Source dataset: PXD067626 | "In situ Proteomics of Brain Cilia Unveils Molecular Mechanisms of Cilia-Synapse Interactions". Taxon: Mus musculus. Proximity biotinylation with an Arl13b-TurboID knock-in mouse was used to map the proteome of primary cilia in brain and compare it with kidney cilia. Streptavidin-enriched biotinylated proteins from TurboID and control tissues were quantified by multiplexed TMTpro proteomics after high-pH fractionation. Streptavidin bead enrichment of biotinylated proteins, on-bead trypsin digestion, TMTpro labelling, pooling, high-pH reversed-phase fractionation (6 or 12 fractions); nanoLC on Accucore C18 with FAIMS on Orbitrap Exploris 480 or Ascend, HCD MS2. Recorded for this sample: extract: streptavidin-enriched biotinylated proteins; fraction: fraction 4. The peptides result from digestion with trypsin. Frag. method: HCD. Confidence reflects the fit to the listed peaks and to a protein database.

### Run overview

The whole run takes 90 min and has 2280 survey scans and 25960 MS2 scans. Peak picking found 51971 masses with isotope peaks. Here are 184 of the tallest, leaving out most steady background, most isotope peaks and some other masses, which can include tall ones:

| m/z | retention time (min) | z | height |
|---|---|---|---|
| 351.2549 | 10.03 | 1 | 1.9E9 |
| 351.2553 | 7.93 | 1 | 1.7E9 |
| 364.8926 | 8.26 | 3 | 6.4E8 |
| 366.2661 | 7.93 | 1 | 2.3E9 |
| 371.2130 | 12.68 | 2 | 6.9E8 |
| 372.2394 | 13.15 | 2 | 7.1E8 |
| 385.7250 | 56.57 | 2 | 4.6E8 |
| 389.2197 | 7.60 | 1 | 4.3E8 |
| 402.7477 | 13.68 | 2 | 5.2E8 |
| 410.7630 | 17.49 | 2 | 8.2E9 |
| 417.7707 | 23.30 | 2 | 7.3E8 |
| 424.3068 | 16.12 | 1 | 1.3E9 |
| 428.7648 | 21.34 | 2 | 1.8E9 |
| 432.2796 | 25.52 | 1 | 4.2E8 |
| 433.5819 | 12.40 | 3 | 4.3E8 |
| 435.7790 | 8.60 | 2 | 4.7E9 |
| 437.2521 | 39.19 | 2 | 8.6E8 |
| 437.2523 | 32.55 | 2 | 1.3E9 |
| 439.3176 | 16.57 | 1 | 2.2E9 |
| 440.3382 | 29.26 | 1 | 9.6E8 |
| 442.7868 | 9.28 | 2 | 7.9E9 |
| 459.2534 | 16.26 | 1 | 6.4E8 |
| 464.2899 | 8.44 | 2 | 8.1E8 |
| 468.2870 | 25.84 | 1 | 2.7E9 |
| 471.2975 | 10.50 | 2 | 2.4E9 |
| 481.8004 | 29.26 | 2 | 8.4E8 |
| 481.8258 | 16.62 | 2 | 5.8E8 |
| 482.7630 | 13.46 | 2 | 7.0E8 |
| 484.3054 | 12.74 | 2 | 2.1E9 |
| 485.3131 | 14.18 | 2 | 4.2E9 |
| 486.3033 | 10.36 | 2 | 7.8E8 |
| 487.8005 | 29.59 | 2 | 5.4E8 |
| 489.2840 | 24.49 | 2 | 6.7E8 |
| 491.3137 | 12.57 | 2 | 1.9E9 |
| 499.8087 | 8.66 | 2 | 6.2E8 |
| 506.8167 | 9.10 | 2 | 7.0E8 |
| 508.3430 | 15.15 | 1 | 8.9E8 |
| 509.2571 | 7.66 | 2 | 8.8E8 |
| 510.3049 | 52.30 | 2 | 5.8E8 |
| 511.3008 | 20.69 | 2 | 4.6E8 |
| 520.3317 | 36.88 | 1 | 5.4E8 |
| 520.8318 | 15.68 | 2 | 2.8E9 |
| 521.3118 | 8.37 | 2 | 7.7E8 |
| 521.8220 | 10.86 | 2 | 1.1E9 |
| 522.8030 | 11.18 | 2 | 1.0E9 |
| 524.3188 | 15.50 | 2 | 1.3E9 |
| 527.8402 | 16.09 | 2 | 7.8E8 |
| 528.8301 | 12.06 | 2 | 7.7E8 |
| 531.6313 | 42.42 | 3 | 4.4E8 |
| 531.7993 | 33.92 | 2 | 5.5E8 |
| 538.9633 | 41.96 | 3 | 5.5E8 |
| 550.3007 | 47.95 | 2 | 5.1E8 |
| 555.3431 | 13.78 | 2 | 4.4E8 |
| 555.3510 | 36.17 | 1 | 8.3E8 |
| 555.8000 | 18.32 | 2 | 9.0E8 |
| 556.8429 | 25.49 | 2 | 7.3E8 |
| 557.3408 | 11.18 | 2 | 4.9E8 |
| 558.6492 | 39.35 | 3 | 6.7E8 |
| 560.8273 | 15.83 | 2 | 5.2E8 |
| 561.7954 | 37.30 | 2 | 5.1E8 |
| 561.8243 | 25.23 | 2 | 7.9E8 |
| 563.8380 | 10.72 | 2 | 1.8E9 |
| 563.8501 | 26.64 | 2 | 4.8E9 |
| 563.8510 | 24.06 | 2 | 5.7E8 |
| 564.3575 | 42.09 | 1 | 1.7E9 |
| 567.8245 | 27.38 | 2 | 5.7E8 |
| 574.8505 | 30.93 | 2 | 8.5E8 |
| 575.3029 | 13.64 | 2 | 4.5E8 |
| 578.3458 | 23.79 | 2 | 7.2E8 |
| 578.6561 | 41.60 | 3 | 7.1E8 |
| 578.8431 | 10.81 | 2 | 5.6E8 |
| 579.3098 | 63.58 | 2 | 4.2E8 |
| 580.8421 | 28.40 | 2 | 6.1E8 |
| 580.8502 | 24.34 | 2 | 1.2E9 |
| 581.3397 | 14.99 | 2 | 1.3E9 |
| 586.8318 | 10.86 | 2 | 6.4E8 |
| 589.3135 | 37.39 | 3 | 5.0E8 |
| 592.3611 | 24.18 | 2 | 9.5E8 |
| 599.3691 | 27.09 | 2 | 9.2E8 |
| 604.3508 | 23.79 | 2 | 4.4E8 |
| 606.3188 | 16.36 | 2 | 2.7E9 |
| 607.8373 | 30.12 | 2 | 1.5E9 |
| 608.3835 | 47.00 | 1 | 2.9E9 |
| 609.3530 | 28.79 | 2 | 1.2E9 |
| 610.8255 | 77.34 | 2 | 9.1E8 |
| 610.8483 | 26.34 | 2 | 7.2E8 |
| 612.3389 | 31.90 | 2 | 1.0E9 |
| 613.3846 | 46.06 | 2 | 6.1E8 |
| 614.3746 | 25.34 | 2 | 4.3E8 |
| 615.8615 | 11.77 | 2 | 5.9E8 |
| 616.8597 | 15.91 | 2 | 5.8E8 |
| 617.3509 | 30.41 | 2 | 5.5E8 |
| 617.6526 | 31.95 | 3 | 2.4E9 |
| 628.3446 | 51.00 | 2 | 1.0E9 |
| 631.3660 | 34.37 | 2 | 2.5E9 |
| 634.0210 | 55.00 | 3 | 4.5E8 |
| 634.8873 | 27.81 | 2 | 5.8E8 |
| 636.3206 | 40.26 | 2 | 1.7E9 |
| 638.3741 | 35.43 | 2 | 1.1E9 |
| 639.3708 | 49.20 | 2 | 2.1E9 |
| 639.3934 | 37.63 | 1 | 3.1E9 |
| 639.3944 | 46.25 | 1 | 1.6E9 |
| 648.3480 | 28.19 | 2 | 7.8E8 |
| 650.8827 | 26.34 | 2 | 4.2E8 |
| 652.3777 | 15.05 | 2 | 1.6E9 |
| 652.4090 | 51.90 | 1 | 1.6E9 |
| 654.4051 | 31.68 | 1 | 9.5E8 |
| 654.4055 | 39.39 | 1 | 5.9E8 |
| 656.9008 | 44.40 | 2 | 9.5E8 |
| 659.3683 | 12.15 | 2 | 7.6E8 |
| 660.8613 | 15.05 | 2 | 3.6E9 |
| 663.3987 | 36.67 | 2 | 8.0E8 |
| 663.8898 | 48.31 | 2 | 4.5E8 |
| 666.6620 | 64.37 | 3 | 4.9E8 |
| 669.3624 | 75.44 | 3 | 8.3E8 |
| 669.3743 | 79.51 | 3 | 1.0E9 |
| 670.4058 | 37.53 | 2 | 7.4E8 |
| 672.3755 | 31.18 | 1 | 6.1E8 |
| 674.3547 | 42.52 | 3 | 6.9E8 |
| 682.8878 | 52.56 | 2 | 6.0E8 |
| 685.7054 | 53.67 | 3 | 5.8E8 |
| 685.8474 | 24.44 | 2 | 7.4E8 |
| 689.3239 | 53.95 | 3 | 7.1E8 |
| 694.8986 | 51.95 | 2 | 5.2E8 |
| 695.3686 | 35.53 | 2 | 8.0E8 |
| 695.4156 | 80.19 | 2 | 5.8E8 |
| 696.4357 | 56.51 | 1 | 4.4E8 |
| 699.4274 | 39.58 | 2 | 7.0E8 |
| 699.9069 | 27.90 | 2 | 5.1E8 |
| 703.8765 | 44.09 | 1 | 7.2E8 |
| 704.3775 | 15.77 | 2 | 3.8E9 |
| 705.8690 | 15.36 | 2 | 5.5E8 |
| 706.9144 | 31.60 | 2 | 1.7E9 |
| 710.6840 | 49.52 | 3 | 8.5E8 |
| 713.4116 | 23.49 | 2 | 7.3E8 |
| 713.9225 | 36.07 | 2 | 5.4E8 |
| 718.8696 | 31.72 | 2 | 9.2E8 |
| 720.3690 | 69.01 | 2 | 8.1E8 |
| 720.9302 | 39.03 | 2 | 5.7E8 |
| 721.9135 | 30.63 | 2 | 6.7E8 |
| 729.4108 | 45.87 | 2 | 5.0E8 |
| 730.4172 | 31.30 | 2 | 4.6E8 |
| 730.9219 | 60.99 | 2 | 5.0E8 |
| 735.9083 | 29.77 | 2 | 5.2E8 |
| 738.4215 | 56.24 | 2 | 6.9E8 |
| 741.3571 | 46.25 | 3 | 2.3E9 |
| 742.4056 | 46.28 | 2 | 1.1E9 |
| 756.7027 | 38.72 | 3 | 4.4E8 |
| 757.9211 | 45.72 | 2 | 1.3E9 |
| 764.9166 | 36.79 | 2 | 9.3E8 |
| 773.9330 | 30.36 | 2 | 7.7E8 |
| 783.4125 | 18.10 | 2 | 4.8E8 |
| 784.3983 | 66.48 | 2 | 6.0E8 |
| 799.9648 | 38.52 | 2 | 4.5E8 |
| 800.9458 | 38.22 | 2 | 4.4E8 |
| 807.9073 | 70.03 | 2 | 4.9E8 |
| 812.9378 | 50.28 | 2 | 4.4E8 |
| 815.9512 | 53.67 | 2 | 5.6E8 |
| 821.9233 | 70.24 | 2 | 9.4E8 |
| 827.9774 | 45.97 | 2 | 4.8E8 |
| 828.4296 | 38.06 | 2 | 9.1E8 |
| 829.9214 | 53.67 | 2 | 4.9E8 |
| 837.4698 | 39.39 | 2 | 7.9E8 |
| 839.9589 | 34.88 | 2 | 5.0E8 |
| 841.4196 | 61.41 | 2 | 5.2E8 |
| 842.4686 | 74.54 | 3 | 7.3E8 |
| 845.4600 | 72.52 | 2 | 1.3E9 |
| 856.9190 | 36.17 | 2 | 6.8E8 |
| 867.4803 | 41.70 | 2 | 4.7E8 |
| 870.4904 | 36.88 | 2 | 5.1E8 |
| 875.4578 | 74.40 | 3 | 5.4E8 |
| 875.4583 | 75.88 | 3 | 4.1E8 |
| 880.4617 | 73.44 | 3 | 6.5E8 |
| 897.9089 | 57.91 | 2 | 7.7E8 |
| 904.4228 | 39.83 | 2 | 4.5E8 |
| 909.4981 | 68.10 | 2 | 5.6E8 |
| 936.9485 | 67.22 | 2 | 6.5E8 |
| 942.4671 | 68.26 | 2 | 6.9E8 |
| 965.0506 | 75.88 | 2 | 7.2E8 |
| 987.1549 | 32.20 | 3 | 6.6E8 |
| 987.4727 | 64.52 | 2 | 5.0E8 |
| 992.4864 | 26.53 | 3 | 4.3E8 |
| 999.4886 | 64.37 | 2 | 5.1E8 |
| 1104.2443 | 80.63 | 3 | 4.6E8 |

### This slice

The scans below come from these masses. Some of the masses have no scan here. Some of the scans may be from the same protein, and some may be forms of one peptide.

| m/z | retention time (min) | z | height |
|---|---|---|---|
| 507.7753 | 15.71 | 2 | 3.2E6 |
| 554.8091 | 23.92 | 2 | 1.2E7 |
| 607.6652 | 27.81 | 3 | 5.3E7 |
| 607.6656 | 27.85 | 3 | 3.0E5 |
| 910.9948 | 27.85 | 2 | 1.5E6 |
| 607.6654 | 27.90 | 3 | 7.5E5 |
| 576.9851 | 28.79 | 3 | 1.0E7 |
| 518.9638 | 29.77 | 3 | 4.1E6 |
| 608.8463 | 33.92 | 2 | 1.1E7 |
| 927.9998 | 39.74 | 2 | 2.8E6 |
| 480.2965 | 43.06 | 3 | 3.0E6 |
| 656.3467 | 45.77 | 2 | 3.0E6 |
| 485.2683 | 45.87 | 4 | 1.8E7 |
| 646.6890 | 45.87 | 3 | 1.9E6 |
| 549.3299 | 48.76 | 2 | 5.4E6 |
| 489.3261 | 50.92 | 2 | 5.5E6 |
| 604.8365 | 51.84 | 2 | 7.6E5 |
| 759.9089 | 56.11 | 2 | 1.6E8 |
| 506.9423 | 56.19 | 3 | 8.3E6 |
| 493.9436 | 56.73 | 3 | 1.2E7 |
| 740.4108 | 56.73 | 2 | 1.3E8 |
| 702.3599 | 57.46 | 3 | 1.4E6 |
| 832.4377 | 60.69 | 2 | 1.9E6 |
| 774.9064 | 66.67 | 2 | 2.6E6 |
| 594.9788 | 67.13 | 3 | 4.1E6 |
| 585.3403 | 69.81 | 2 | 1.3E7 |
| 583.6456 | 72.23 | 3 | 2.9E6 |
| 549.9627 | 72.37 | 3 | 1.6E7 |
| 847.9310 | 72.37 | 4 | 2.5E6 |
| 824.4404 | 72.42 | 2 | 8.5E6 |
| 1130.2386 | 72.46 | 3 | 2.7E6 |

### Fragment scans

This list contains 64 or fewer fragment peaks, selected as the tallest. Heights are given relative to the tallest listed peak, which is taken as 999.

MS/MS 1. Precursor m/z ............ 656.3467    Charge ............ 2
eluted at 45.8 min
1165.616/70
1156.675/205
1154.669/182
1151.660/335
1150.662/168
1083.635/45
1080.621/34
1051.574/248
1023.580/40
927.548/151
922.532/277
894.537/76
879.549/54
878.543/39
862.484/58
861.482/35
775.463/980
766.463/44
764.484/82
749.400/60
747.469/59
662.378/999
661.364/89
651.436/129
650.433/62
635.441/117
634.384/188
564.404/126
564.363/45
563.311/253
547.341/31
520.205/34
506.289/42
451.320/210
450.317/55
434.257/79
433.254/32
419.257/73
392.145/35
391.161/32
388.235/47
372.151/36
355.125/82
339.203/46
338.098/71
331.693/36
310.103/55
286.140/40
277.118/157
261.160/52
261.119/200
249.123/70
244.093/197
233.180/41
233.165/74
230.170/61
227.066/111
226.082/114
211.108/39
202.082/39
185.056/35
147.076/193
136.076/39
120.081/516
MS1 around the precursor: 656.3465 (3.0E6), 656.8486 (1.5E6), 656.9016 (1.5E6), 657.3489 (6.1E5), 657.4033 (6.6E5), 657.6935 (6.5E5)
Hits:
1. (+304.21)-NSGVLFENQ, 99%
Labelled peaks: 147.076 (y1); 261.119 (y2); 419.257 (b1); 506.289 (b2); 563.311 (b3); 662.378 (b4); 775.463 (b5); 922.532 (b6); 1051.574 (b7); 1165.616 (b8); 244.093 (y2-NH3); 372.151 (y3-H2O); 520.205 (y4-NH3); 634.384 (a4); 747.469 (a5); 894.537 (a6); 1023.580 (a7); 233.165 (int LF-CO); 249.123 (int FE-CO); 261.160 (int LF); 277.118 (int FE); 391.161 (int FEN); 120.081 (immonium F)

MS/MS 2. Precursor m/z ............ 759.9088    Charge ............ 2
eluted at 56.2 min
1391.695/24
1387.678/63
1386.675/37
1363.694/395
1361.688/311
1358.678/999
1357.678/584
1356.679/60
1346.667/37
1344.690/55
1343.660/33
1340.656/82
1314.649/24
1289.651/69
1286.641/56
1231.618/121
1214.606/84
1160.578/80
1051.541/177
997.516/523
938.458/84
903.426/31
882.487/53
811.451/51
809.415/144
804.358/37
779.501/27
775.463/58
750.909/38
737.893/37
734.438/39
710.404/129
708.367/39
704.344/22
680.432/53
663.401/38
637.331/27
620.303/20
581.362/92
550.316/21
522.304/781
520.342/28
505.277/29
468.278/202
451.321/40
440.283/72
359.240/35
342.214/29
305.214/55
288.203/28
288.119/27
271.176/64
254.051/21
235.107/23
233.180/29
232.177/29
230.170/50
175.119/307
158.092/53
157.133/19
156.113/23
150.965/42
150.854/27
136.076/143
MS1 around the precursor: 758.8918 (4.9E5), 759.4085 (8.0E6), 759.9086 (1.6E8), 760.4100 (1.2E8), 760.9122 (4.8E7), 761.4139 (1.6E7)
Hits:
1. (+304.21)-YLETADYAIR, 99%
Labelled peaks: 175.119 (y1); 288.203 (y2); 359.240 (y3); 522.304 (y4); 637.331 (y5); 708.367 (y6); 809.415 (y7); 938.458 (y8); 1051.541 (y9); 468.278 (b1); 581.362 (b2); 710.404 (b3); 811.451 (b4); 882.487 (b5); 997.516 (b6); 1160.578 (b7); 1231.618 (b8); 1344.690 (b9); 158.092 (y1-NH3); 271.176 (y2-NH3); 342.214 (y3-NH3); 505.277 (y4-NH3); 620.303 (y5-NH3); 440.283 (a1); 750.909 (precursor-H2O++); 235.107 (int YA); 288.119 (int TAD); 136.076 (immonium Y); 305.214 (tag ion)

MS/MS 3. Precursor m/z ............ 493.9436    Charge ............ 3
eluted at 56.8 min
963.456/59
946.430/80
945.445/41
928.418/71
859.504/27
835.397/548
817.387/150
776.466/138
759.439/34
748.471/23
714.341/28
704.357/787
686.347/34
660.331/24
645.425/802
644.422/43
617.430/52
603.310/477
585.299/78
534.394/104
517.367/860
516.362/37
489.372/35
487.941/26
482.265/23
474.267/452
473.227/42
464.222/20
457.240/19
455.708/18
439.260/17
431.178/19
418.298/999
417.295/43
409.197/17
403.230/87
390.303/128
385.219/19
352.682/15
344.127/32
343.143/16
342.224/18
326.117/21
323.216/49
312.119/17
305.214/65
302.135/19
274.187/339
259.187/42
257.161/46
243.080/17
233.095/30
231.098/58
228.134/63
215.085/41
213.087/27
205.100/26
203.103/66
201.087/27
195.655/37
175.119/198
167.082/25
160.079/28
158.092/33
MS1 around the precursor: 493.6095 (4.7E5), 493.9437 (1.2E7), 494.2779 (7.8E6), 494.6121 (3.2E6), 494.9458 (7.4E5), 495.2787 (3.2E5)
Hits:
1. (+304.21)-IVQMTEAEVR, 99%
Labelled peaks: 175.119 (y1); 274.187 (y2); 403.230 (y3); 474.267 (y4); 603.310 (y5); 704.357 (y6); 352.682 (y6++); 835.397 (y7); 963.456 (y8); 418.298 (b1); 517.367 (b2); 645.425 (b3); 776.466 (b4); 158.092 (y1-NH3); 257.161 (y2-NH3); 385.219 (y3-H2O); 457.240 (y4-NH3); 585.299 (y5-H2O); 686.347 (y6-H2O); 817.387 (y7-H2O); 409.197 (y7-H2O++); 945.445 (y8-H2O); 946.430 (y8-NH3); 473.227 (y8-H2O++); 759.439 (b4-NH3); 859.504 (b5-H2O); 390.303 (a1); 489.372 (a2); 617.430 (a3); 748.471 (a4); 487.941 (precursor-H2O+++); 201.087 (int EA); 203.103 (int TE-CO); 205.100 (int MT-CO); 213.087 (int TE-H2O); 215.085 (int MT-H2O); 228.134 (int VQ); 231.098 (int TE); 233.095 (int MT); 302.135 (int TEA); 431.178 (int TEAE); 305.214 (tag ion)

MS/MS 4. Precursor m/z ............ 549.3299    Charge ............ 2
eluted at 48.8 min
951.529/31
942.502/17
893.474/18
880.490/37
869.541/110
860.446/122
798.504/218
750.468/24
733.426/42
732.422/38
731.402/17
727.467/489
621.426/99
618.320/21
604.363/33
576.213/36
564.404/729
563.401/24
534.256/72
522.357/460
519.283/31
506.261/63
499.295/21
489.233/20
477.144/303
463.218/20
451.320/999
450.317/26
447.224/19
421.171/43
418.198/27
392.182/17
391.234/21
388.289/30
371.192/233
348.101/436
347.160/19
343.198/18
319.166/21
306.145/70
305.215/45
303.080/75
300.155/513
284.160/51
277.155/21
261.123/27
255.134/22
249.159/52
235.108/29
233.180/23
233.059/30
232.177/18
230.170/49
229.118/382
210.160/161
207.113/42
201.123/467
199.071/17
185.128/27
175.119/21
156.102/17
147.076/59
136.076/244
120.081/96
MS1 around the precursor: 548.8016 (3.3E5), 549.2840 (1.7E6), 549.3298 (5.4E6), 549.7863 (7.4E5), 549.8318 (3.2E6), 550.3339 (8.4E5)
Hits:
1. DIAAYIK(+304.21), 95%
Labelled peaks: 451.320 (y1); 564.404 (y2); 727.467 (y3); 798.504 (y4); 869.541 (y5); 229.118 (b2); 300.155 (b3); 371.192 (b4); 534.256 (b5); 201.123 (a2); 343.198 (a4); 506.261 (a5); 185.128 (int IA); 207.113 (int AY-CO); 235.108 (int AY); 249.159 (int YI-CO); 277.155 (int YI); 306.145 (int AAY); 136.076 (immonium Y); 305.215 (tag ion)

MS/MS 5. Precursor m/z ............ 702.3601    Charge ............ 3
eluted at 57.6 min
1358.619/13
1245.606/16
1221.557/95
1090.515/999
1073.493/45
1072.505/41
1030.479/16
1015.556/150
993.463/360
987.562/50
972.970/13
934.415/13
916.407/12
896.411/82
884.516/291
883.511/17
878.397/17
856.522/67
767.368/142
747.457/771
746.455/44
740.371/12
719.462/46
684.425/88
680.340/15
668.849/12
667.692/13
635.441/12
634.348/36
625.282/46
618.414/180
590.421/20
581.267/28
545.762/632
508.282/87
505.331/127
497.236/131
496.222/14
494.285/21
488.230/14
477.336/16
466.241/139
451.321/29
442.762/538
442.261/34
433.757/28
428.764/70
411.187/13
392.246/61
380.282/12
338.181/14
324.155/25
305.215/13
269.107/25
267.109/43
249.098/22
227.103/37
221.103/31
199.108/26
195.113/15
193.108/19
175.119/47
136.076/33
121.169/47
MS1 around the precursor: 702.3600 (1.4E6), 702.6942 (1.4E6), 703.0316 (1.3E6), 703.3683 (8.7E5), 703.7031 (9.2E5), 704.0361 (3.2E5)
Hits:
1. (+304.21)-SIIEHMPPESVDQYR, 99%
Labelled peaks: 175.119 (y1); 338.181 (y2); 466.241 (y3); 581.267 (y4); 680.340 (y5); 767.368 (y6); 896.411 (y7); 993.463 (y8); 497.236 (y8++); 1090.515 (y9); 545.762 (y9++); 1221.557 (y10); 1358.619 (y11); 392.246 (b1); 505.331 (b2); 618.414 (b3); 747.457 (b4); 884.516 (b5); 442.762 (b5++); 1015.556 (b6); 508.282 (b6++); 878.397 (y7-H2O); 488.230 (y8-H2O++); 1072.505 (y9-H2O); 1073.493 (y9-NH3); 433.757 (b5-H2O++); 477.336 (a2); 590.421 (a3); 719.462 (a4); 856.522 (a5); 987.562 (a6); 195.113 (int PP); 199.108 (int PE-CO); 227.103 (int PE); 249.098 (int EH-H2O); 267.109 (int EH); 269.107 (int HM); 324.155 (int PPE); 411.187 (int PPES); 625.282 (int PPESVD); 136.076 (immonium Y); 305.215 (tag ion)

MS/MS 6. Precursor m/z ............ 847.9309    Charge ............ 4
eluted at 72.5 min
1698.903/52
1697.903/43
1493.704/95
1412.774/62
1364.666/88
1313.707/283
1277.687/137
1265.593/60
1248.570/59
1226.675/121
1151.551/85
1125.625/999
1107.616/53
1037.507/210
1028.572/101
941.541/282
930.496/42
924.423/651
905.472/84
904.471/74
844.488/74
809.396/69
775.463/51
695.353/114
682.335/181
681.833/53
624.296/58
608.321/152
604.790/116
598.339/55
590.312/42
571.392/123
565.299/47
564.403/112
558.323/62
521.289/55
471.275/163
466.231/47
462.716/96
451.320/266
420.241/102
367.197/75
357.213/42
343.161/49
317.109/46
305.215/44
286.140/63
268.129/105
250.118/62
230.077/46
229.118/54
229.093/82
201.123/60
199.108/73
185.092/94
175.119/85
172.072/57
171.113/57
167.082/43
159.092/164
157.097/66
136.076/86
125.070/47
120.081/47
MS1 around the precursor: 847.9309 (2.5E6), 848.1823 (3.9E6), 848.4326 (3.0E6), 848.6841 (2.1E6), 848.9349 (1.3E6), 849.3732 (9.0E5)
Hits:
1. (+304.21)-DTSSNDINGGVEPTPSTVSTPSPSADLLGLR, 99%
Labelled peaks: 175.119 (y1); 571.392 (y5); 844.488 (y8); 941.541 (y9); 471.275 (y9++); 1028.572 (y10); 1125.625 (y11); 1226.675 (y12); 1313.707 (y13); 1412.774 (y14); 1697.903 (y17); 420.241 (b1); 521.289 (b2); 608.321 (b3); 695.353 (b4); 809.396 (b5); 924.423 (b6); 1037.507 (b7); 1151.551 (b8); 1265.593 (b10); 1364.666 (b11); 1493.704 (b12); 1107.616 (y11-H2O); 590.312 (b3-H2O); 1248.570 (b10-NH3); 157.097 (int GV); 167.082 (int PS-H2O); 171.113 (int LG); 172.072 (int NG); 185.092 (int PS); 199.108 (int PT); 201.123 (int TV); 229.093 (int NGG); 229.118 (int DI); 230.077 (int ND); 268.129 (int GVE-H2O); 286.140 (int GVE); 317.109 (int SND); 343.161 (int NDI); 305.215 (tag ion); 1698.903 (y17 isotope)

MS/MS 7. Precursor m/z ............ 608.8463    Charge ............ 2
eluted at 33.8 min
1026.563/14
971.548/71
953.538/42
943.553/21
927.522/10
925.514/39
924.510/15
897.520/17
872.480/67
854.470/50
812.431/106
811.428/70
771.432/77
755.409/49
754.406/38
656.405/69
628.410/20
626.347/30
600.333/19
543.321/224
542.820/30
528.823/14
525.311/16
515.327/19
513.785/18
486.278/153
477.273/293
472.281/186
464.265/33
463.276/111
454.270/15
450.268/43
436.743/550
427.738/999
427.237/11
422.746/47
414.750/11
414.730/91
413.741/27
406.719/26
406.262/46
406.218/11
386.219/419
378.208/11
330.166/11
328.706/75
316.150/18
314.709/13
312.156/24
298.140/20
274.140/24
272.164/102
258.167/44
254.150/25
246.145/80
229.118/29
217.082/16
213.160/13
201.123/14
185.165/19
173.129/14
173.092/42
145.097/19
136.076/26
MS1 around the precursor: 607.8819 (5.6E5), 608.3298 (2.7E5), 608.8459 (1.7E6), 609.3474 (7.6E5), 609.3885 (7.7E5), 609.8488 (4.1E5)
Hits:
1. (+304.21)-THIDTVIN, 99%
Labelled peaks: 246.145 (y2); 811.428 (y7); 406.218 (y7++); 406.262 (b1); 543.321 (b2); 656.405 (b3); 771.432 (b4); 386.219 (b4++); 872.480 (b5); 436.743 (b5++); 971.548 (b6); 486.278 (b6++); 542.820 (b7++); 229.118 (y2-NH3); 525.311 (b2-H2O); 854.470 (b5-H2O); 427.738 (b5-H2O++); 953.538 (b6-H2O); 477.273 (b6-H2O++); 515.327 (a2); 628.410 (a3); 943.553 (a6); 600.333 (precursor-NH3++); 173.129 (int TV-CO); 185.165 (int VI-CO); 201.123 (int TV); 213.160 (int VI); 217.082 (int DT); 298.140 (int DTV-H2O); 312.156 (int IDT-H2O); 316.150 (int DTV); 330.166 (int IDT)

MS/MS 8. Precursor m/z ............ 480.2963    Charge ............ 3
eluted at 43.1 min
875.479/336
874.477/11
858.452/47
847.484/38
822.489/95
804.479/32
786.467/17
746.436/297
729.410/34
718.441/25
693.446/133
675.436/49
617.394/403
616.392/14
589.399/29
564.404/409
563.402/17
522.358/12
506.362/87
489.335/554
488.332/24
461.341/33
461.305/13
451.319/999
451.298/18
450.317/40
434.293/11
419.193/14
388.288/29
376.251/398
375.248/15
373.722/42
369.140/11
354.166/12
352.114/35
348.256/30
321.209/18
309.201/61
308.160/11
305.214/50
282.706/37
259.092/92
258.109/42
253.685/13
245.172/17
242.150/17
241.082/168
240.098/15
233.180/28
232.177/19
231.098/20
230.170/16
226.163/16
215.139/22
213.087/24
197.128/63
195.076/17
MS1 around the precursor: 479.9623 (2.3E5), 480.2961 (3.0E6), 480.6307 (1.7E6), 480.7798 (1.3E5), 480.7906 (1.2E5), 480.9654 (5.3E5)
Hits:
1. (+304.21)-ALQEEIK(+304.21), 95%
Labelled peaks: 451.319 (y1); 226.163 (y1++); 564.404 (y2); 282.706 (y2++); 693.446 (y3); 822.489 (y4); 376.251 (b1); 489.335 (b2); 617.394 (b3); 746.436 (b4); 875.479 (b5); 434.293 (y1-NH3); 675.436 (y3-H2O); 804.479 (y4-H2O); 729.410 (b4-NH3); 858.452 (b5-NH3); 348.256 (a1); 461.341 (a2); 589.399 (a3); 718.441 (a4); 847.484 (a5); 231.098 (int EE-CO); 240.098 (int QE-H2O); 241.082 (int EE-H2O); 242.150 (int LQ); 258.109 (int QE); 259.092 (int EE); 305.214 (tag ion)

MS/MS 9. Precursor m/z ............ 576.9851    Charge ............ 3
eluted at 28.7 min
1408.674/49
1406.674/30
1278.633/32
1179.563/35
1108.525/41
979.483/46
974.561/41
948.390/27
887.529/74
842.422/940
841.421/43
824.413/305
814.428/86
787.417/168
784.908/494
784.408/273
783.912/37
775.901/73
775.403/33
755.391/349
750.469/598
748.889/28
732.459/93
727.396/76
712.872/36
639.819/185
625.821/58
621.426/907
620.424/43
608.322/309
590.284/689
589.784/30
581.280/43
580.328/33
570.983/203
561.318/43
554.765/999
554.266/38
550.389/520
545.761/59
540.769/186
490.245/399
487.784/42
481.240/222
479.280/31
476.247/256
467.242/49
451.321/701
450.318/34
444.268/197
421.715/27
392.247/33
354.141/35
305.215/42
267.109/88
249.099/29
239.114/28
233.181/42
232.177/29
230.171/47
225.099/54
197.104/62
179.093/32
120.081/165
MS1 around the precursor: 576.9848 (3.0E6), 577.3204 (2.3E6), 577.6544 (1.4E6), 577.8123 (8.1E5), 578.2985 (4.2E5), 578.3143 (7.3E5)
Hits:
1. (+304.21)-SSEFSHEAVK(+304.21), 99%
Labelled peaks: 451.321 (y1); 550.389 (y2); 621.426 (y3); 750.469 (y4); 887.529 (y5); 444.268 (y5++); 974.561 (y6); 487.784 (y6++); 561.318 (y7++); 392.247 (b1); 479.280 (b2); 608.322 (b3); 755.391 (b4); 842.422 (b5); 979.483 (b6); 490.245 (b6++); 1108.525 (b7); 554.765 (b7++); 1179.563 (b8); 590.284 (b8++); 1278.633 (b9); 639.819 (b9++); 732.459 (y4-H2O); 824.413 (b5-H2O); 481.240 (b6-H2O++); 545.761 (b7-H2O++); 581.280 (b8-H2O++); 580.328 (a3); 727.396 (a4); 814.428 (a5); 570.983 (precursor-H2O+++); 197.104 (int SH-CO); 225.099 (int SH); 239.114 (int HE-CO); 249.099 (int HE-H2O); 267.109 (int HE); 354.141 (int SHE); 120.081 (immonium F); 305.215 (tag ion)

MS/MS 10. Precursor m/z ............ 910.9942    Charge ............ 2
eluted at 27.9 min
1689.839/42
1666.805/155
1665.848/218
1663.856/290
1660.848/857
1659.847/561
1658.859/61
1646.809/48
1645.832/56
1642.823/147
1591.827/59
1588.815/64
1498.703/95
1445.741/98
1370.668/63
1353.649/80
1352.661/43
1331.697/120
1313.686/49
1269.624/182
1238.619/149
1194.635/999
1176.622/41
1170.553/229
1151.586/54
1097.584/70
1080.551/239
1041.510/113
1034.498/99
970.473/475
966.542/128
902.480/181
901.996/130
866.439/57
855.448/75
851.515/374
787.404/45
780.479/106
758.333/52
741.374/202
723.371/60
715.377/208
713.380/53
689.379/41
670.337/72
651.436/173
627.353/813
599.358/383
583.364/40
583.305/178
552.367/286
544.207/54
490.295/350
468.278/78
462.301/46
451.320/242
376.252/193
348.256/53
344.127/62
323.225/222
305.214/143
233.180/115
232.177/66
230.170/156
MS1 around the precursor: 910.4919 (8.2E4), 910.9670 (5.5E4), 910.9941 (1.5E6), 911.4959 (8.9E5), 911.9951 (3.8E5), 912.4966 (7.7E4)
Hits:
1. (+304.21)-ANHPMDAEVTK(+304.21), 99%
Labelled peaks: 451.320 (y1); 552.367 (y2); 651.436 (y3); 780.479 (y4); 851.515 (y5); 966.542 (y6); 1097.584 (y7); 1194.635 (y8); 1331.697 (y9); 1445.741 (y10); 723.371 (y10++); 376.252 (b1); 490.295 (b2); 627.353 (b3); 855.448 (b5); 970.473 (b6); 1041.510 (b7); 1170.553 (b8); 1269.624 (b9); 1370.668 (b10); 1080.551 (y7-NH3); 1176.622 (y8-H2O); 1313.686 (y9-H2O); 1352.661 (b10-H2O); 1353.649 (b10-NH3); 348.256 (a1); 462.301 (a2); 599.358 (a3); 901.996 (precursor-H2O++); 902.480 (precursor-NH3++); 344.127 (int PMD); 544.207 (int PMDAE); 305.214 (tag ion)

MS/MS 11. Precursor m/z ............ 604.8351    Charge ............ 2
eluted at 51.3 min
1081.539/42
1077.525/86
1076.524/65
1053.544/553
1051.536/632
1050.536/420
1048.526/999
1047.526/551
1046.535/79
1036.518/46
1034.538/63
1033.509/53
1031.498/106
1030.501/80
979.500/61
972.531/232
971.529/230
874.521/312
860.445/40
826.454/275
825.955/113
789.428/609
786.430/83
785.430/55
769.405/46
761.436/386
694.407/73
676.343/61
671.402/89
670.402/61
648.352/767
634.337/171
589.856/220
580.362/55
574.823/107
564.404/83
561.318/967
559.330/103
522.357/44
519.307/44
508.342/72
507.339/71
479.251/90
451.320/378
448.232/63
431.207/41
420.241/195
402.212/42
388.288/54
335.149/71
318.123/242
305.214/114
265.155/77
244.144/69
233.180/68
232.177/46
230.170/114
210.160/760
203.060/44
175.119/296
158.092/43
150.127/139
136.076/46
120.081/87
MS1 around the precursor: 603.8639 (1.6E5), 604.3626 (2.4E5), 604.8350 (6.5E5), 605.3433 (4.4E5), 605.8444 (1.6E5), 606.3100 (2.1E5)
Hits:
1. (+304.21)-DLDLIC(+57.02)R, 99%
Labelled peaks: 175.119 (y1); 335.149 (y2); 448.232 (y3); 561.318 (y4); 676.343 (y5); 789.428 (y6); 420.241 (b1); 648.352 (b3); 761.436 (b4); 874.521 (b5); 158.092 (y1-NH3); 318.123 (y2-NH3); 431.207 (y3-NH3); 305.214 (tag ion)

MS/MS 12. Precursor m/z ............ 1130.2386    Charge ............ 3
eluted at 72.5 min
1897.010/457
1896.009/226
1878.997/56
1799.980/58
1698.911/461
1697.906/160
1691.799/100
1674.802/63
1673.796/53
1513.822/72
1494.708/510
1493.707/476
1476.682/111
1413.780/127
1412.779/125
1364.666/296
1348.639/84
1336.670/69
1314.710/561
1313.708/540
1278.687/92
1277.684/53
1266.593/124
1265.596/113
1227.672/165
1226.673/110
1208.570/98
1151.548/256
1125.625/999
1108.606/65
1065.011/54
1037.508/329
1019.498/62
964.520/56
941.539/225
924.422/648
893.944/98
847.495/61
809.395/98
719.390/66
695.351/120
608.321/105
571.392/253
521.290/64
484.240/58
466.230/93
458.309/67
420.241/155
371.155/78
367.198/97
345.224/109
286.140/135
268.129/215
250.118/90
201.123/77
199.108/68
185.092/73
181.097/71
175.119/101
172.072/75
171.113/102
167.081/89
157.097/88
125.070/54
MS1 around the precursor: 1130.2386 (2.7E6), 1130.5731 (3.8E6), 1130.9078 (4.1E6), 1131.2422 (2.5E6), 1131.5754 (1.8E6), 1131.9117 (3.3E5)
The same neutral mass as scan 6, at another charge and at about the same time. The peaks in common include scan 6's y1, y5, y9, y11, y12, y13, y14 and y17.
Hits:
1. (+304.21)-DTSSNDINGGVEPTPSTVSTPSPSADLLGLR, 99%
Labelled peaks: 175.119 (y1); 345.224 (y3); 458.309 (y4); 571.392 (y5); 941.539 (y9); 1125.625 (y11); 1226.673 (y12); 1313.708 (y13); 1412.779 (y14); 1513.822 (y15); 1697.906 (y17); 1896.009 (y19); 420.241 (b1); 521.290 (b2); 608.321 (b3); 695.351 (b4); 809.395 (b5); 924.422 (b6); 1037.508 (b7); 1151.548 (b8); 1208.570 (b9); 1265.596 (b10); 1364.666 (b11); 1493.707 (b12); 1691.799 (b14); 1108.606 (y11-NH3); 1019.498 (b7-H2O); 1476.682 (b12-NH3); 1673.796 (b14-H2O); 1336.670 (a11); 157.097 (int GV); 167.081 (int PS-H2O); 171.113 (int LG); 172.072 (int NG); 181.097 (int PT-H2O); 185.092 (int PS); 199.108 (int PT); 201.123 (int TV); 268.129 (int GVE-H2O); 286.140 (int GVE); 371.155 (int PSAD); 484.240 (int PTPST); 1227.672 (y12 isotope); 1266.593 (b10 isotope); 1314.710 (y13 isotope); 1413.780 (y14 isotope); 1494.708 (b12 isotope); 1674.802 (b14-H2O isotope); 1897.010 (y19 isotope)

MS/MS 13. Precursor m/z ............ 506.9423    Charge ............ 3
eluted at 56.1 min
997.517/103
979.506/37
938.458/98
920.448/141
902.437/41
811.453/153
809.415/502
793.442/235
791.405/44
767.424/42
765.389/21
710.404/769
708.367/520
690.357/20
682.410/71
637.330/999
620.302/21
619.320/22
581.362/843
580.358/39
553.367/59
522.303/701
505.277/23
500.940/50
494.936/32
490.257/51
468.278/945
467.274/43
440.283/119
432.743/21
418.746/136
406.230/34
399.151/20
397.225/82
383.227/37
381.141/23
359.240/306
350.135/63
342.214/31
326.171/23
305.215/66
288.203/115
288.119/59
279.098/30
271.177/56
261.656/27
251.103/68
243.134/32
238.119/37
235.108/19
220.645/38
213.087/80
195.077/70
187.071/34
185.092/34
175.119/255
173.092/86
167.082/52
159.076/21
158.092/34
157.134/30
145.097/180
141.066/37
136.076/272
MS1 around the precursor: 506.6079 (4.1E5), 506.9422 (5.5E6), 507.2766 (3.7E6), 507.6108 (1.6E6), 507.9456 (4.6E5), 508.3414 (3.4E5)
The same neutral mass as scan 2, at another charge and at about the same time. Recurring here: scan 2's y1, y2, y3, y4, y5, y6, y7 and y8.
Hits:
1. (+304.21)-YLETADYAIR, 99%
Labelled peaks: 175.119 (y1); 288.203 (y2); 359.240 (y3); 522.303 (y4); 261.656 (y4++); 637.330 (y5); 708.367 (y6); 809.415 (y7); 938.458 (y8); 468.278 (b1); 581.362 (b2); 710.404 (b3); 811.453 (b4); 997.517 (b6); 158.092 (y1-NH3); 271.177 (y2-NH3); 342.214 (y3-NH3); 505.277 (y4-NH3); 619.320 (y5-H2O); 620.302 (y5-NH3); 690.357 (y6-H2O); 791.405 (y7-H2O); 920.448 (y8-H2O); 793.442 (b4-H2O); 979.506 (b6-H2O); 440.283 (a1); 553.367 (a2); 682.410 (a3); 500.940 (precursor-H2O+++); 145.097 (int TA-CO); 159.076 (int AD-CO); 173.092 (int TA); 187.071 (int AD); 235.108 (int YA); 243.134 (int LE); 251.103 (int DY-CO); 279.098 (int DY); 288.119 (int TAD); 350.135 (int ADY); 136.076 (immonium Y); 305.215 (tag ion)

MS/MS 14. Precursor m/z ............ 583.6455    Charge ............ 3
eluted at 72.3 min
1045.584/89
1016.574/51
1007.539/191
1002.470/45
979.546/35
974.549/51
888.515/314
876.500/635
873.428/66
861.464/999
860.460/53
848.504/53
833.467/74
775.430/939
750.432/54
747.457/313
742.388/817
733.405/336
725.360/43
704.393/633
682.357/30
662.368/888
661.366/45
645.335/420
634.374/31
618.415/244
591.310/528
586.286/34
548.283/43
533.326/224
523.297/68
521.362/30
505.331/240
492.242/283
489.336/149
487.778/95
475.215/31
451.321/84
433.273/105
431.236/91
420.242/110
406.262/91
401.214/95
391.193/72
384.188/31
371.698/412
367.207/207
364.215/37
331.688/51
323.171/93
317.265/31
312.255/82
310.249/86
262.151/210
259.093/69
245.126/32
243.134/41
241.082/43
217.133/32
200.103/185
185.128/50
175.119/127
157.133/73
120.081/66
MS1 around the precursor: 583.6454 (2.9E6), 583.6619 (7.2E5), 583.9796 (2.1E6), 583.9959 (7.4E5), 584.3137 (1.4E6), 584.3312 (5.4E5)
Hits:
1. (+304.21)-TVLEEMPPFPER, 99%
Labelled peaks: 175.119 (y1); 401.214 (y3); 548.283 (y4); 645.335 (y5); 323.171 (y5++); 742.388 (y6); 371.698 (y6++); 873.428 (y7); 1002.470 (y8); 406.262 (b1); 505.331 (b2); 618.415 (b3); 747.457 (b4); 876.500 (b5); 1007.539 (b6); 384.188 (y3-NH3); 725.360 (y6-NH3); 848.504 (a5); 979.546 (a6); 120.081 (immonium F)

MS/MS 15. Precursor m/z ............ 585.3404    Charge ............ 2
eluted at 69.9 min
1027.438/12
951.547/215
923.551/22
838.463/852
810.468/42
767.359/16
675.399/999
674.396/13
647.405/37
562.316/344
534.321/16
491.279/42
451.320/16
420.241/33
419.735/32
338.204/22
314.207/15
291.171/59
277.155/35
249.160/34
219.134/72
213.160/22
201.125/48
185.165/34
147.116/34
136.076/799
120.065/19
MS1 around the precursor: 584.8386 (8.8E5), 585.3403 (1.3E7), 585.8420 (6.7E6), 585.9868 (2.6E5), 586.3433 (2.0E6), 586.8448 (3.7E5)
Hits:
1. (+304.21)-DAAIYLVT, 99%
Labelled peaks: 120.065 (y1); 219.134 (y2); 420.241 (b1); 491.279 (b2); 562.316 (b3); 675.399 (b4); 838.463 (b5); 951.547 (b6); 201.125 (y2-H2O); 314.207 (y3-H2O); 534.321 (a3); 647.405 (a4); 810.468 (a5); 923.551 (a6); 185.165 (int LV-CO); 213.160 (int LV); 249.160 (int IY-CO); 277.155 (int IY); 136.076 (immonium Y)

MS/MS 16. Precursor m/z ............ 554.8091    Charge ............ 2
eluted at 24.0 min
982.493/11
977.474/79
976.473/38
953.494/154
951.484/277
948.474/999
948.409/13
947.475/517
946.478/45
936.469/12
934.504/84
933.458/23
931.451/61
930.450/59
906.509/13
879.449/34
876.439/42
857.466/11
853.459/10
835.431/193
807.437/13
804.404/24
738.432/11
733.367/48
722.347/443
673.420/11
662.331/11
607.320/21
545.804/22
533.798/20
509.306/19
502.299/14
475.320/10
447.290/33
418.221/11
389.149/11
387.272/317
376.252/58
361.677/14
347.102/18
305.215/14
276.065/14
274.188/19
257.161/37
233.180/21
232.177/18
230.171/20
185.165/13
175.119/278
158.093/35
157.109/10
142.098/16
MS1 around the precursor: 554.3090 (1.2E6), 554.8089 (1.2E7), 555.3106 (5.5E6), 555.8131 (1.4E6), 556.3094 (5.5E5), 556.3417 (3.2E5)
Hits:
1. (+304.21)-AAC(+57.02)DLVR, 99%
Labelled peaks: 175.119 (y1); 274.188 (y2); 387.272 (y3); 502.299 (y4); 662.331 (y5); 733.367 (y6); 376.252 (b1); 447.290 (b2); 607.320 (b3); 722.347 (b4); 835.431 (b5); 934.504 (b6); 157.109 (y1-H2O); 158.093 (y1-NH3); 257.161 (y2-NH3); 807.437 (a5); 906.509 (a6); 545.804 (precursor-H2O++); 347.102 (int AC(+57.02)D); 389.149 (int C(+57.02)DL); 305.215 (tag ion)

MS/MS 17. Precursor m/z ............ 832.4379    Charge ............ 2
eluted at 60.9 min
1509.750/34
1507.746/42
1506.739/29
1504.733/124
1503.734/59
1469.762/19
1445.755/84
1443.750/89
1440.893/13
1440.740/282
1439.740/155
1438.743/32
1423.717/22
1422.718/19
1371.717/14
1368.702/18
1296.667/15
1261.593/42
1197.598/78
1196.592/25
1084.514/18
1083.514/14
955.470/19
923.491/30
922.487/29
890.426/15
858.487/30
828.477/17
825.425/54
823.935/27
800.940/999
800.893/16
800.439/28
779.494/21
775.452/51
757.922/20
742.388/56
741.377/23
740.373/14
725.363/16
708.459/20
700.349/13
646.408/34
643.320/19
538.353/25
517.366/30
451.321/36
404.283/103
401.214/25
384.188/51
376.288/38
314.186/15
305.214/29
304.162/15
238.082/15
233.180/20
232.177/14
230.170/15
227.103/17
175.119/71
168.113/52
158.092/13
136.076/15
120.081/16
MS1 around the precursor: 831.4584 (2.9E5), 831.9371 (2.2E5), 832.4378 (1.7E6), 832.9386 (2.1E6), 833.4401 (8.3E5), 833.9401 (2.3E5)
Against scan 14, the neutral mass is about 85.05 Da lighter. Shared peaks include scan 14's y1, y3 and y6. Moved by the same mass: that scan's b6 to 922.487 (b5 here).
Hits:
1. (+304.21)-VLEEM(+15.99)PPFPER, 99%
Labelled peaks: 175.119 (y1); 304.162 (y2); 401.214 (y3); 742.388 (y6); 404.283 (b1); 517.366 (b2); 646.408 (b3); 775.452 (b4); 922.487 (b5); 158.092 (y1-NH3); 384.188 (y3-NH3); 725.363 (y6-NH3); 825.425 (y7-CH4SO); 1083.514 (y9-CH4SO); 1196.592 (y10-CH4SO); 858.487 (b5-CH4SO); 376.288 (a1); 800.439 (precursor-CH4SO++); 120.081 (immonium F); 305.214 (tag ion); 923.491 (b5 isotope); 1084.514 (y9-CH4SO isotope)

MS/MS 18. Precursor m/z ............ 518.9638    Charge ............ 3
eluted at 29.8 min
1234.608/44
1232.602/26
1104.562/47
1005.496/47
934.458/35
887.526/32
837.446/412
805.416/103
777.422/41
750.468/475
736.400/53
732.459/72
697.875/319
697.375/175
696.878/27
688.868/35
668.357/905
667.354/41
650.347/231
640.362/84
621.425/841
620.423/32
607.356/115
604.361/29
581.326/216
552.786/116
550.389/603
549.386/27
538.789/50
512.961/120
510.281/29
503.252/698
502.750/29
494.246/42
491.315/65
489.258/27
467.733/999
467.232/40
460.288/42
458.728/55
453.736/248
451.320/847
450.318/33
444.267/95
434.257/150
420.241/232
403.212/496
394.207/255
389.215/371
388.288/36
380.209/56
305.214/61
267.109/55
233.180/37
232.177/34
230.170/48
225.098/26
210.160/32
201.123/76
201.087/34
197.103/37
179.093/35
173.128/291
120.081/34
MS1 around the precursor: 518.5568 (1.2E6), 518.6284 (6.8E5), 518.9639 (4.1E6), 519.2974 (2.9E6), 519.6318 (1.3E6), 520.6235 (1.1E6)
Against scan 9, this peptide measures about 174.06 Da lighter. Shared peaks include that scan's y1, y2, y3, y4, y5 and y5++. Moved by the same mass, divided by the ion's charge: that scan's b3 to 434.257 (b1 here), b4 to 581.326 (b2 here), b5 to 668.357 (b3 here), b6 to 805.416 (b4 here), b6++ to 403.212 (b4++ here).
Hits:
1. (+304.21)-EFSHEAVK(+304.21), 99%
Labelled peaks: 451.320 (y1); 550.389 (y2); 621.425 (y3); 750.468 (y4); 887.526 (y5); 444.267 (y5++); 434.257 (b1); 581.326 (b2); 668.357 (b3); 805.416 (b4); 403.212 (b4++); 934.458 (b5); 467.733 (b5++); 1005.496 (b6); 503.252 (b6++); 1104.562 (b7); 552.786 (b7++); 732.459 (y4-H2O); 650.347 (b3-H2O); 394.207 (b4-H2O++); 458.728 (b5-H2O++); 494.246 (b6-H2O++); 640.362 (a3); 777.422 (a4); 512.961 (precursor-H2O+++); 197.103 (int SH-CO); 201.087 (int EA); 225.098 (int SH); 267.109 (int HE); 120.081 (immonium F); 305.214 (tag ion)

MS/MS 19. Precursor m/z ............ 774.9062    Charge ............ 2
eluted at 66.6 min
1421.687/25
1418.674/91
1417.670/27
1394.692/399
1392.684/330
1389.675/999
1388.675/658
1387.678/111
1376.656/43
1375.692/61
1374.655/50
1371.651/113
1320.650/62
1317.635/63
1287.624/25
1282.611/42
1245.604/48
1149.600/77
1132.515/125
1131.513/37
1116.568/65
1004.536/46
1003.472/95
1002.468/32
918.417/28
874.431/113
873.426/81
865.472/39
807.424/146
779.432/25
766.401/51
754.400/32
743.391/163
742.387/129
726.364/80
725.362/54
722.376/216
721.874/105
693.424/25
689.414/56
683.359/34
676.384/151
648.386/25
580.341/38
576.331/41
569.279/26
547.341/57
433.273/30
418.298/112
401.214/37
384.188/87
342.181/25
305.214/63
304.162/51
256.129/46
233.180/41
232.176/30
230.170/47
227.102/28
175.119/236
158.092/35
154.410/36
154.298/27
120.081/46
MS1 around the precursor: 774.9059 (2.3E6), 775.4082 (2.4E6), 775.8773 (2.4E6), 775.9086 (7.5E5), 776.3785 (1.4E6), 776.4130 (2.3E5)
Compared with scan 14, the neutral mass is about 200.12 Da lighter. The peaks in common include that scan's y1, y3, y6, y7 and y8. Shifted by that mass: that scan's b3 to 418.298 (b1 here), b4 to 547.341 (b2 here), b5 to 676.384 (b3 here), b6 to 807.424 (b4 here).
Hits:
1. (+304.21)-LEEMPPFPER, 99%
Labelled peaks: 175.119 (y1); 304.162 (y2); 401.214 (y3); 742.387 (y6); 873.426 (y7); 1002.468 (y8); 1131.513 (y9); 418.298 (b1); 547.341 (b2); 676.384 (b3); 807.424 (b4); 158.092 (y1-NH3); 384.188 (y3-NH3); 725.362 (y6-NH3); 648.386 (a3); 779.432 (a4); 342.181 (int PPF); 120.081 (immonium F); 305.214 (tag ion)

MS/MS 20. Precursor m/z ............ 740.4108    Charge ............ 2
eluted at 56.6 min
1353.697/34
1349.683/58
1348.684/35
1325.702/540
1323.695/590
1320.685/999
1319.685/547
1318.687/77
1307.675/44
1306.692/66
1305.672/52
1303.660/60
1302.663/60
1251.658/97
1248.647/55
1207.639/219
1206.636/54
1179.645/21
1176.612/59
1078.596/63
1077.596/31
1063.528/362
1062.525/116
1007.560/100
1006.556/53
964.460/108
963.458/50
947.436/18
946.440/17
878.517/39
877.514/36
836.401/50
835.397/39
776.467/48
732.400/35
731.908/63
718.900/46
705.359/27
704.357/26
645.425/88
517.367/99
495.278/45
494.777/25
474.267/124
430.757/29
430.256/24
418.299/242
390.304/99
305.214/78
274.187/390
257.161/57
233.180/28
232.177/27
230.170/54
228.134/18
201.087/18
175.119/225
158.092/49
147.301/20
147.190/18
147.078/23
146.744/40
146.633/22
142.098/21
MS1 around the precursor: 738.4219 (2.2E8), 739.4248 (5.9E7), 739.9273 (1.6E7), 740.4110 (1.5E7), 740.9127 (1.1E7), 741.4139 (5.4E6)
The same neutral mass as scan 3, in a different charge state and at about the same time. Shared peaks include scan 3's b3, b4, y1, y2, y4, y6, y7 and y8.
Hits:
1. (+304.21)-IVQMTEAEVR, 99%
Labelled peaks: 175.119 (y1); 274.187 (y2); 474.267 (y4); 704.357 (y6); 835.397 (y7); 963.458 (y8); 1062.525 (y9); 418.299 (b1); 517.367 (b2); 645.425 (b3); 776.467 (b4); 877.514 (b5); 1006.556 (b6); 1077.596 (b7); 1206.636 (b8); 158.092 (y1-NH3); 257.161 (y2-NH3); 390.304 (a1); 305.214 (tag ion); 878.517 (b5 isotope)

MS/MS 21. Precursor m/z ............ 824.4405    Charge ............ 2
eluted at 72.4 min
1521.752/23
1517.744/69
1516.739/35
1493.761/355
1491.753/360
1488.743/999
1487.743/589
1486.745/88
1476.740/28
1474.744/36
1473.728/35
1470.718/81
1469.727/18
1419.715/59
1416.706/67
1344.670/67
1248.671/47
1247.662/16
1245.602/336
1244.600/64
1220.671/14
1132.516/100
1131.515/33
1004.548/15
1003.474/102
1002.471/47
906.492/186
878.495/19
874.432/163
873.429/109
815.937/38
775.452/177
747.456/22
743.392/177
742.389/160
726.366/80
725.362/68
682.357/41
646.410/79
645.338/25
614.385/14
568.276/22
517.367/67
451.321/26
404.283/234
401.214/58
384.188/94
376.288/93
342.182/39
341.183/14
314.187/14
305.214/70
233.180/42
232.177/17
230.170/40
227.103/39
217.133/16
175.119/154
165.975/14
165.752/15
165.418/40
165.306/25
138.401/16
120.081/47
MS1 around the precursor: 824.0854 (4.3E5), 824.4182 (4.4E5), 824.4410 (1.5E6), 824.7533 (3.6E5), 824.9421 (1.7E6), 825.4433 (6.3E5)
Relative to scan 17, the neutral mass is about 15.99 Da lighter. Shared peaks include scan 17's b1, b2, b3, b4, y1, y3 and y6. Moved by the same mass: that scan's b5 to 906.492.
Hits:
1. (+304.21)-VLEEMPPFPER, 99%
Labelled peaks: 175.119 (y1); 401.214 (y3); 645.338 (y5); 742.389 (y6); 873.429 (y7); 1002.471 (y8); 1131.515 (y9); 1244.600 (y10); 404.283 (b1); 517.367 (b2); 646.410 (b3); 775.452 (b4); 906.492 (b5); 1247.662 (b8); 384.188 (y3-NH3); 725.362 (y6-NH3); 376.288 (a1); 747.456 (a4); 878.495 (a5); 342.182 (int PPF); 568.276 (int PPFPE); 120.081 (immonium F); 305.214 (tag ion)

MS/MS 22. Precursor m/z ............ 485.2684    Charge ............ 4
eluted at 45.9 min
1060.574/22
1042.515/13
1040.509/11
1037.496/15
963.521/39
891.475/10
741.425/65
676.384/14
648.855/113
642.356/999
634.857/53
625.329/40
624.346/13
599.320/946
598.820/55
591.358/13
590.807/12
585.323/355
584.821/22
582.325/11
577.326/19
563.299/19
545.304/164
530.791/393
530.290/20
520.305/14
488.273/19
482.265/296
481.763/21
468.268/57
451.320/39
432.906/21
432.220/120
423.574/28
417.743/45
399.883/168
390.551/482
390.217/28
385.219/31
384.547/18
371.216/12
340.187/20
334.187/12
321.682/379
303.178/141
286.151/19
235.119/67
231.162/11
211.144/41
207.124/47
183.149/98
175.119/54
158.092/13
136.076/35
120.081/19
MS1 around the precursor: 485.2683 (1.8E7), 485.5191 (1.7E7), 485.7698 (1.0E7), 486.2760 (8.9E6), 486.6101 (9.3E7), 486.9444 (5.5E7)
Hits:
1. (+304.21)-RFPEEPHVPLEQR, 99%
Labelled peaks: 175.119 (y1); 303.178 (y2); 432.220 (y3); 545.304 (y4); 642.356 (y5); 321.682 (y5++); 741.425 (y6); 371.216 (y6++); 488.273 (y8++); 231.162 (b1++); 417.743 (b4++); 963.521 (b5); 482.265 (b5++); 1060.574 (b6); 530.791 (b6++); 599.320 (b7++); 399.883 (b7+++); 648.855 (b8++); 432.906 (b8+++); 158.092 (y1-NH3); 286.151 (y2-NH3); 624.346 (y5-H2O); 625.329 (y5-NH3); 591.358 (b2-NH3); 590.807 (b7-NH3++); 183.149 (int PL-CO); 207.124 (int PH-CO); 211.144 (int PL); 235.119 (int PH); 334.187 (int PHV); 340.187 (int PLE); 120.081 (immonium F)

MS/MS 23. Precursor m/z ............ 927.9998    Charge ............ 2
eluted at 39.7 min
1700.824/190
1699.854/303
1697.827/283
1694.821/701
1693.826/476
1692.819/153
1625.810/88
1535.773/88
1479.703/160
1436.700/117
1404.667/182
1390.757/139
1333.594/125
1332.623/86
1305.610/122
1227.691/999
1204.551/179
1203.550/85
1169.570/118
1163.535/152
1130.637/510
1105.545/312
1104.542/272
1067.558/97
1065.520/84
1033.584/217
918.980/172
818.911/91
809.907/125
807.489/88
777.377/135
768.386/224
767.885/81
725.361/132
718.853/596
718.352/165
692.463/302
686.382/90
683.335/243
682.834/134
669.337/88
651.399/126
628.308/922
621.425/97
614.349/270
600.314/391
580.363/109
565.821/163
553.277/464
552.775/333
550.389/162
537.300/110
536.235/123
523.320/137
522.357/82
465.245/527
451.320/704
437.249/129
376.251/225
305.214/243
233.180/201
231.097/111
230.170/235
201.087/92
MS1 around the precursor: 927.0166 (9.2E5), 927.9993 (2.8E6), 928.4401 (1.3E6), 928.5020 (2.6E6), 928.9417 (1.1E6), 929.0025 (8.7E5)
Hits:
1. (+304.21)-C(+57.02)YPPPEDAAVK(+304.21), 99%
Labelled peaks: 451.320 (y1); 550.389 (y2); 621.425 (y3); 692.463 (y4); 807.489 (y5); 1033.584 (y7); 1130.637 (y8); 565.821 (y8++); 1227.691 (y9); 614.349 (y9++); 1390.757 (y10); 465.245 (b1); 628.308 (b2); 725.361 (b3); 1163.535 (b7); 1305.610 (b9); 1404.667 (b10); 437.249 (a1); 600.314 (a2); 536.235 (int PPPED); 305.214 (tag ion)

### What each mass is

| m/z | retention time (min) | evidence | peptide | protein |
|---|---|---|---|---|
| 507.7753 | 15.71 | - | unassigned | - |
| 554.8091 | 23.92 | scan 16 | (+304.21)-AAC(+57.02)DLVR | Cse1l |
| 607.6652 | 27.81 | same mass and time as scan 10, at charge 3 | (+304.21)-ANHPMDAEVTK(+304.21) | Ap2a1 |
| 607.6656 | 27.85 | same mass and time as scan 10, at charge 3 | (+304.21)-ANHPMDAEVTK(+304.21) | Ap2a1 |
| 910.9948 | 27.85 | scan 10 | (+304.21)-ANHPMDAEVTK(+304.21) | Ap2a1 |
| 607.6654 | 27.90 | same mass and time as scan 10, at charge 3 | (+304.21)-ANHPMDAEVTK(+304.21) | Ap2a1 |
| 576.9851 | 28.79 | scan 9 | (+304.21)-SSEFSHEAVK(+304.21) | Ap2a1 (or a close relative) |
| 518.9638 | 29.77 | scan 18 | (+304.21)-EFSHEAVK(+304.21) | Ap2a1 (or a close relative) |
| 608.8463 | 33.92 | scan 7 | (+304.21)-THIDTVIN | Ap2a1 |
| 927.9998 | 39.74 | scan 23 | (+304.21)-C(+57.02)YPPPEDAAVK(+304.21) | Ap2a1 |
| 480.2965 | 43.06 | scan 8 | (+304.21)-ALQEEIK(+304.21) | Iqgap1 (or a close relative) |
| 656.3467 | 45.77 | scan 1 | (+304.21)-NSGVLFENQ | Ap2a1 |
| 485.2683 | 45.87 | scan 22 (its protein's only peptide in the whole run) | (+304.21)-RFPEEPHVPLEQR | Nt5c (rests on one peptide) |
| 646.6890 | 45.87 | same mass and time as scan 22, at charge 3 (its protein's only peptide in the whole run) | (+304.21)-RFPEEPHVPLEQR | Nt5c (rests on one peptide) |
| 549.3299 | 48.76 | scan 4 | DIAAYIK(+304.21) | Dynll2 |
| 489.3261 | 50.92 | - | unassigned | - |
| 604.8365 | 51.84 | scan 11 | (+304.21)-DLDLIC(+57.02)R | Ppp1cb (or a close relative) |
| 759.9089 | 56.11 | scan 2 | (+304.21)-YLETADYAIR | Ap2a1 |
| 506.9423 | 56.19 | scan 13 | (+304.21)-YLETADYAIR | Ap2a1 |
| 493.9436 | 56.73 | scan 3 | (+304.21)-IVQMTEAEVR | Ppp1cb |
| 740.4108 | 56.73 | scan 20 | (+304.21)-IVQMTEAEVR | Ppp1cb |
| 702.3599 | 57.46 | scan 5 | (+304.21)-SIIEHMPPESVDQYR | Cse1l |
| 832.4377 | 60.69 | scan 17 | (+304.21)-VLEEM(+15.99)PPFPER | Ap2a1 (or a close relative) |
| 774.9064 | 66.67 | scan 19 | (+304.21)-LEEMPPFPER | Ap2a1 (or a close relative) |
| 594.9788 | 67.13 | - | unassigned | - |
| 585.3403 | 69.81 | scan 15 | (+304.21)-DAAIYLVT | Cse1l |
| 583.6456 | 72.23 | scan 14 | (+304.21)-TVLEEMPPFPER | Ap2a1 (or a close relative) |
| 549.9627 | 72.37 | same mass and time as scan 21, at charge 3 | (+304.21)-VLEEMPPFPER | Ap2a1 (or a close relative) |
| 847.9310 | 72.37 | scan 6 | (+304.21)-DTSSNDINGGVEPTPSTVSTPSPSADLLGLR | Ap2a1 |
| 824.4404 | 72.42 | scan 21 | (+304.21)-VLEEMPPFPER | Ap2a1 (or a close relative) |
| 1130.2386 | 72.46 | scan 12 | (+304.21)-DTSSNDINGGVEPTPSTVSTPSPSADLLGLR | Ap2a1 |

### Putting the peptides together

- Scans 1, 2, 6, 7, 9, 10, 12, 13, 14, 17, 18, 19, 21 and 23: 11 peptides of AP-2 complex subunit alpha-1 (Ap2a1, P17426). These scans cover residues 267-277, 358-375, 412-421, 597-608, 634-664, 751-759 and 895-905 of its 977 residues. 5 of the peptides could also come from a close relative.
- Scans 3, 11 and 20: 2 peptides of Serine/threonine-protein phosphatase PP1-beta catalytic subunit (Ppp1cb, P62141). These scans cover residues 26-35 and 239-245 of its 327 residues. 1 of the peptides could also come from a close relative.
- Scans 5, 15 and 16: 3 peptides of Exportin-2 (Cse1l, Q9ERK4). These scans cover residues 385-391, 428-435 and 753-767 of its 971 residues.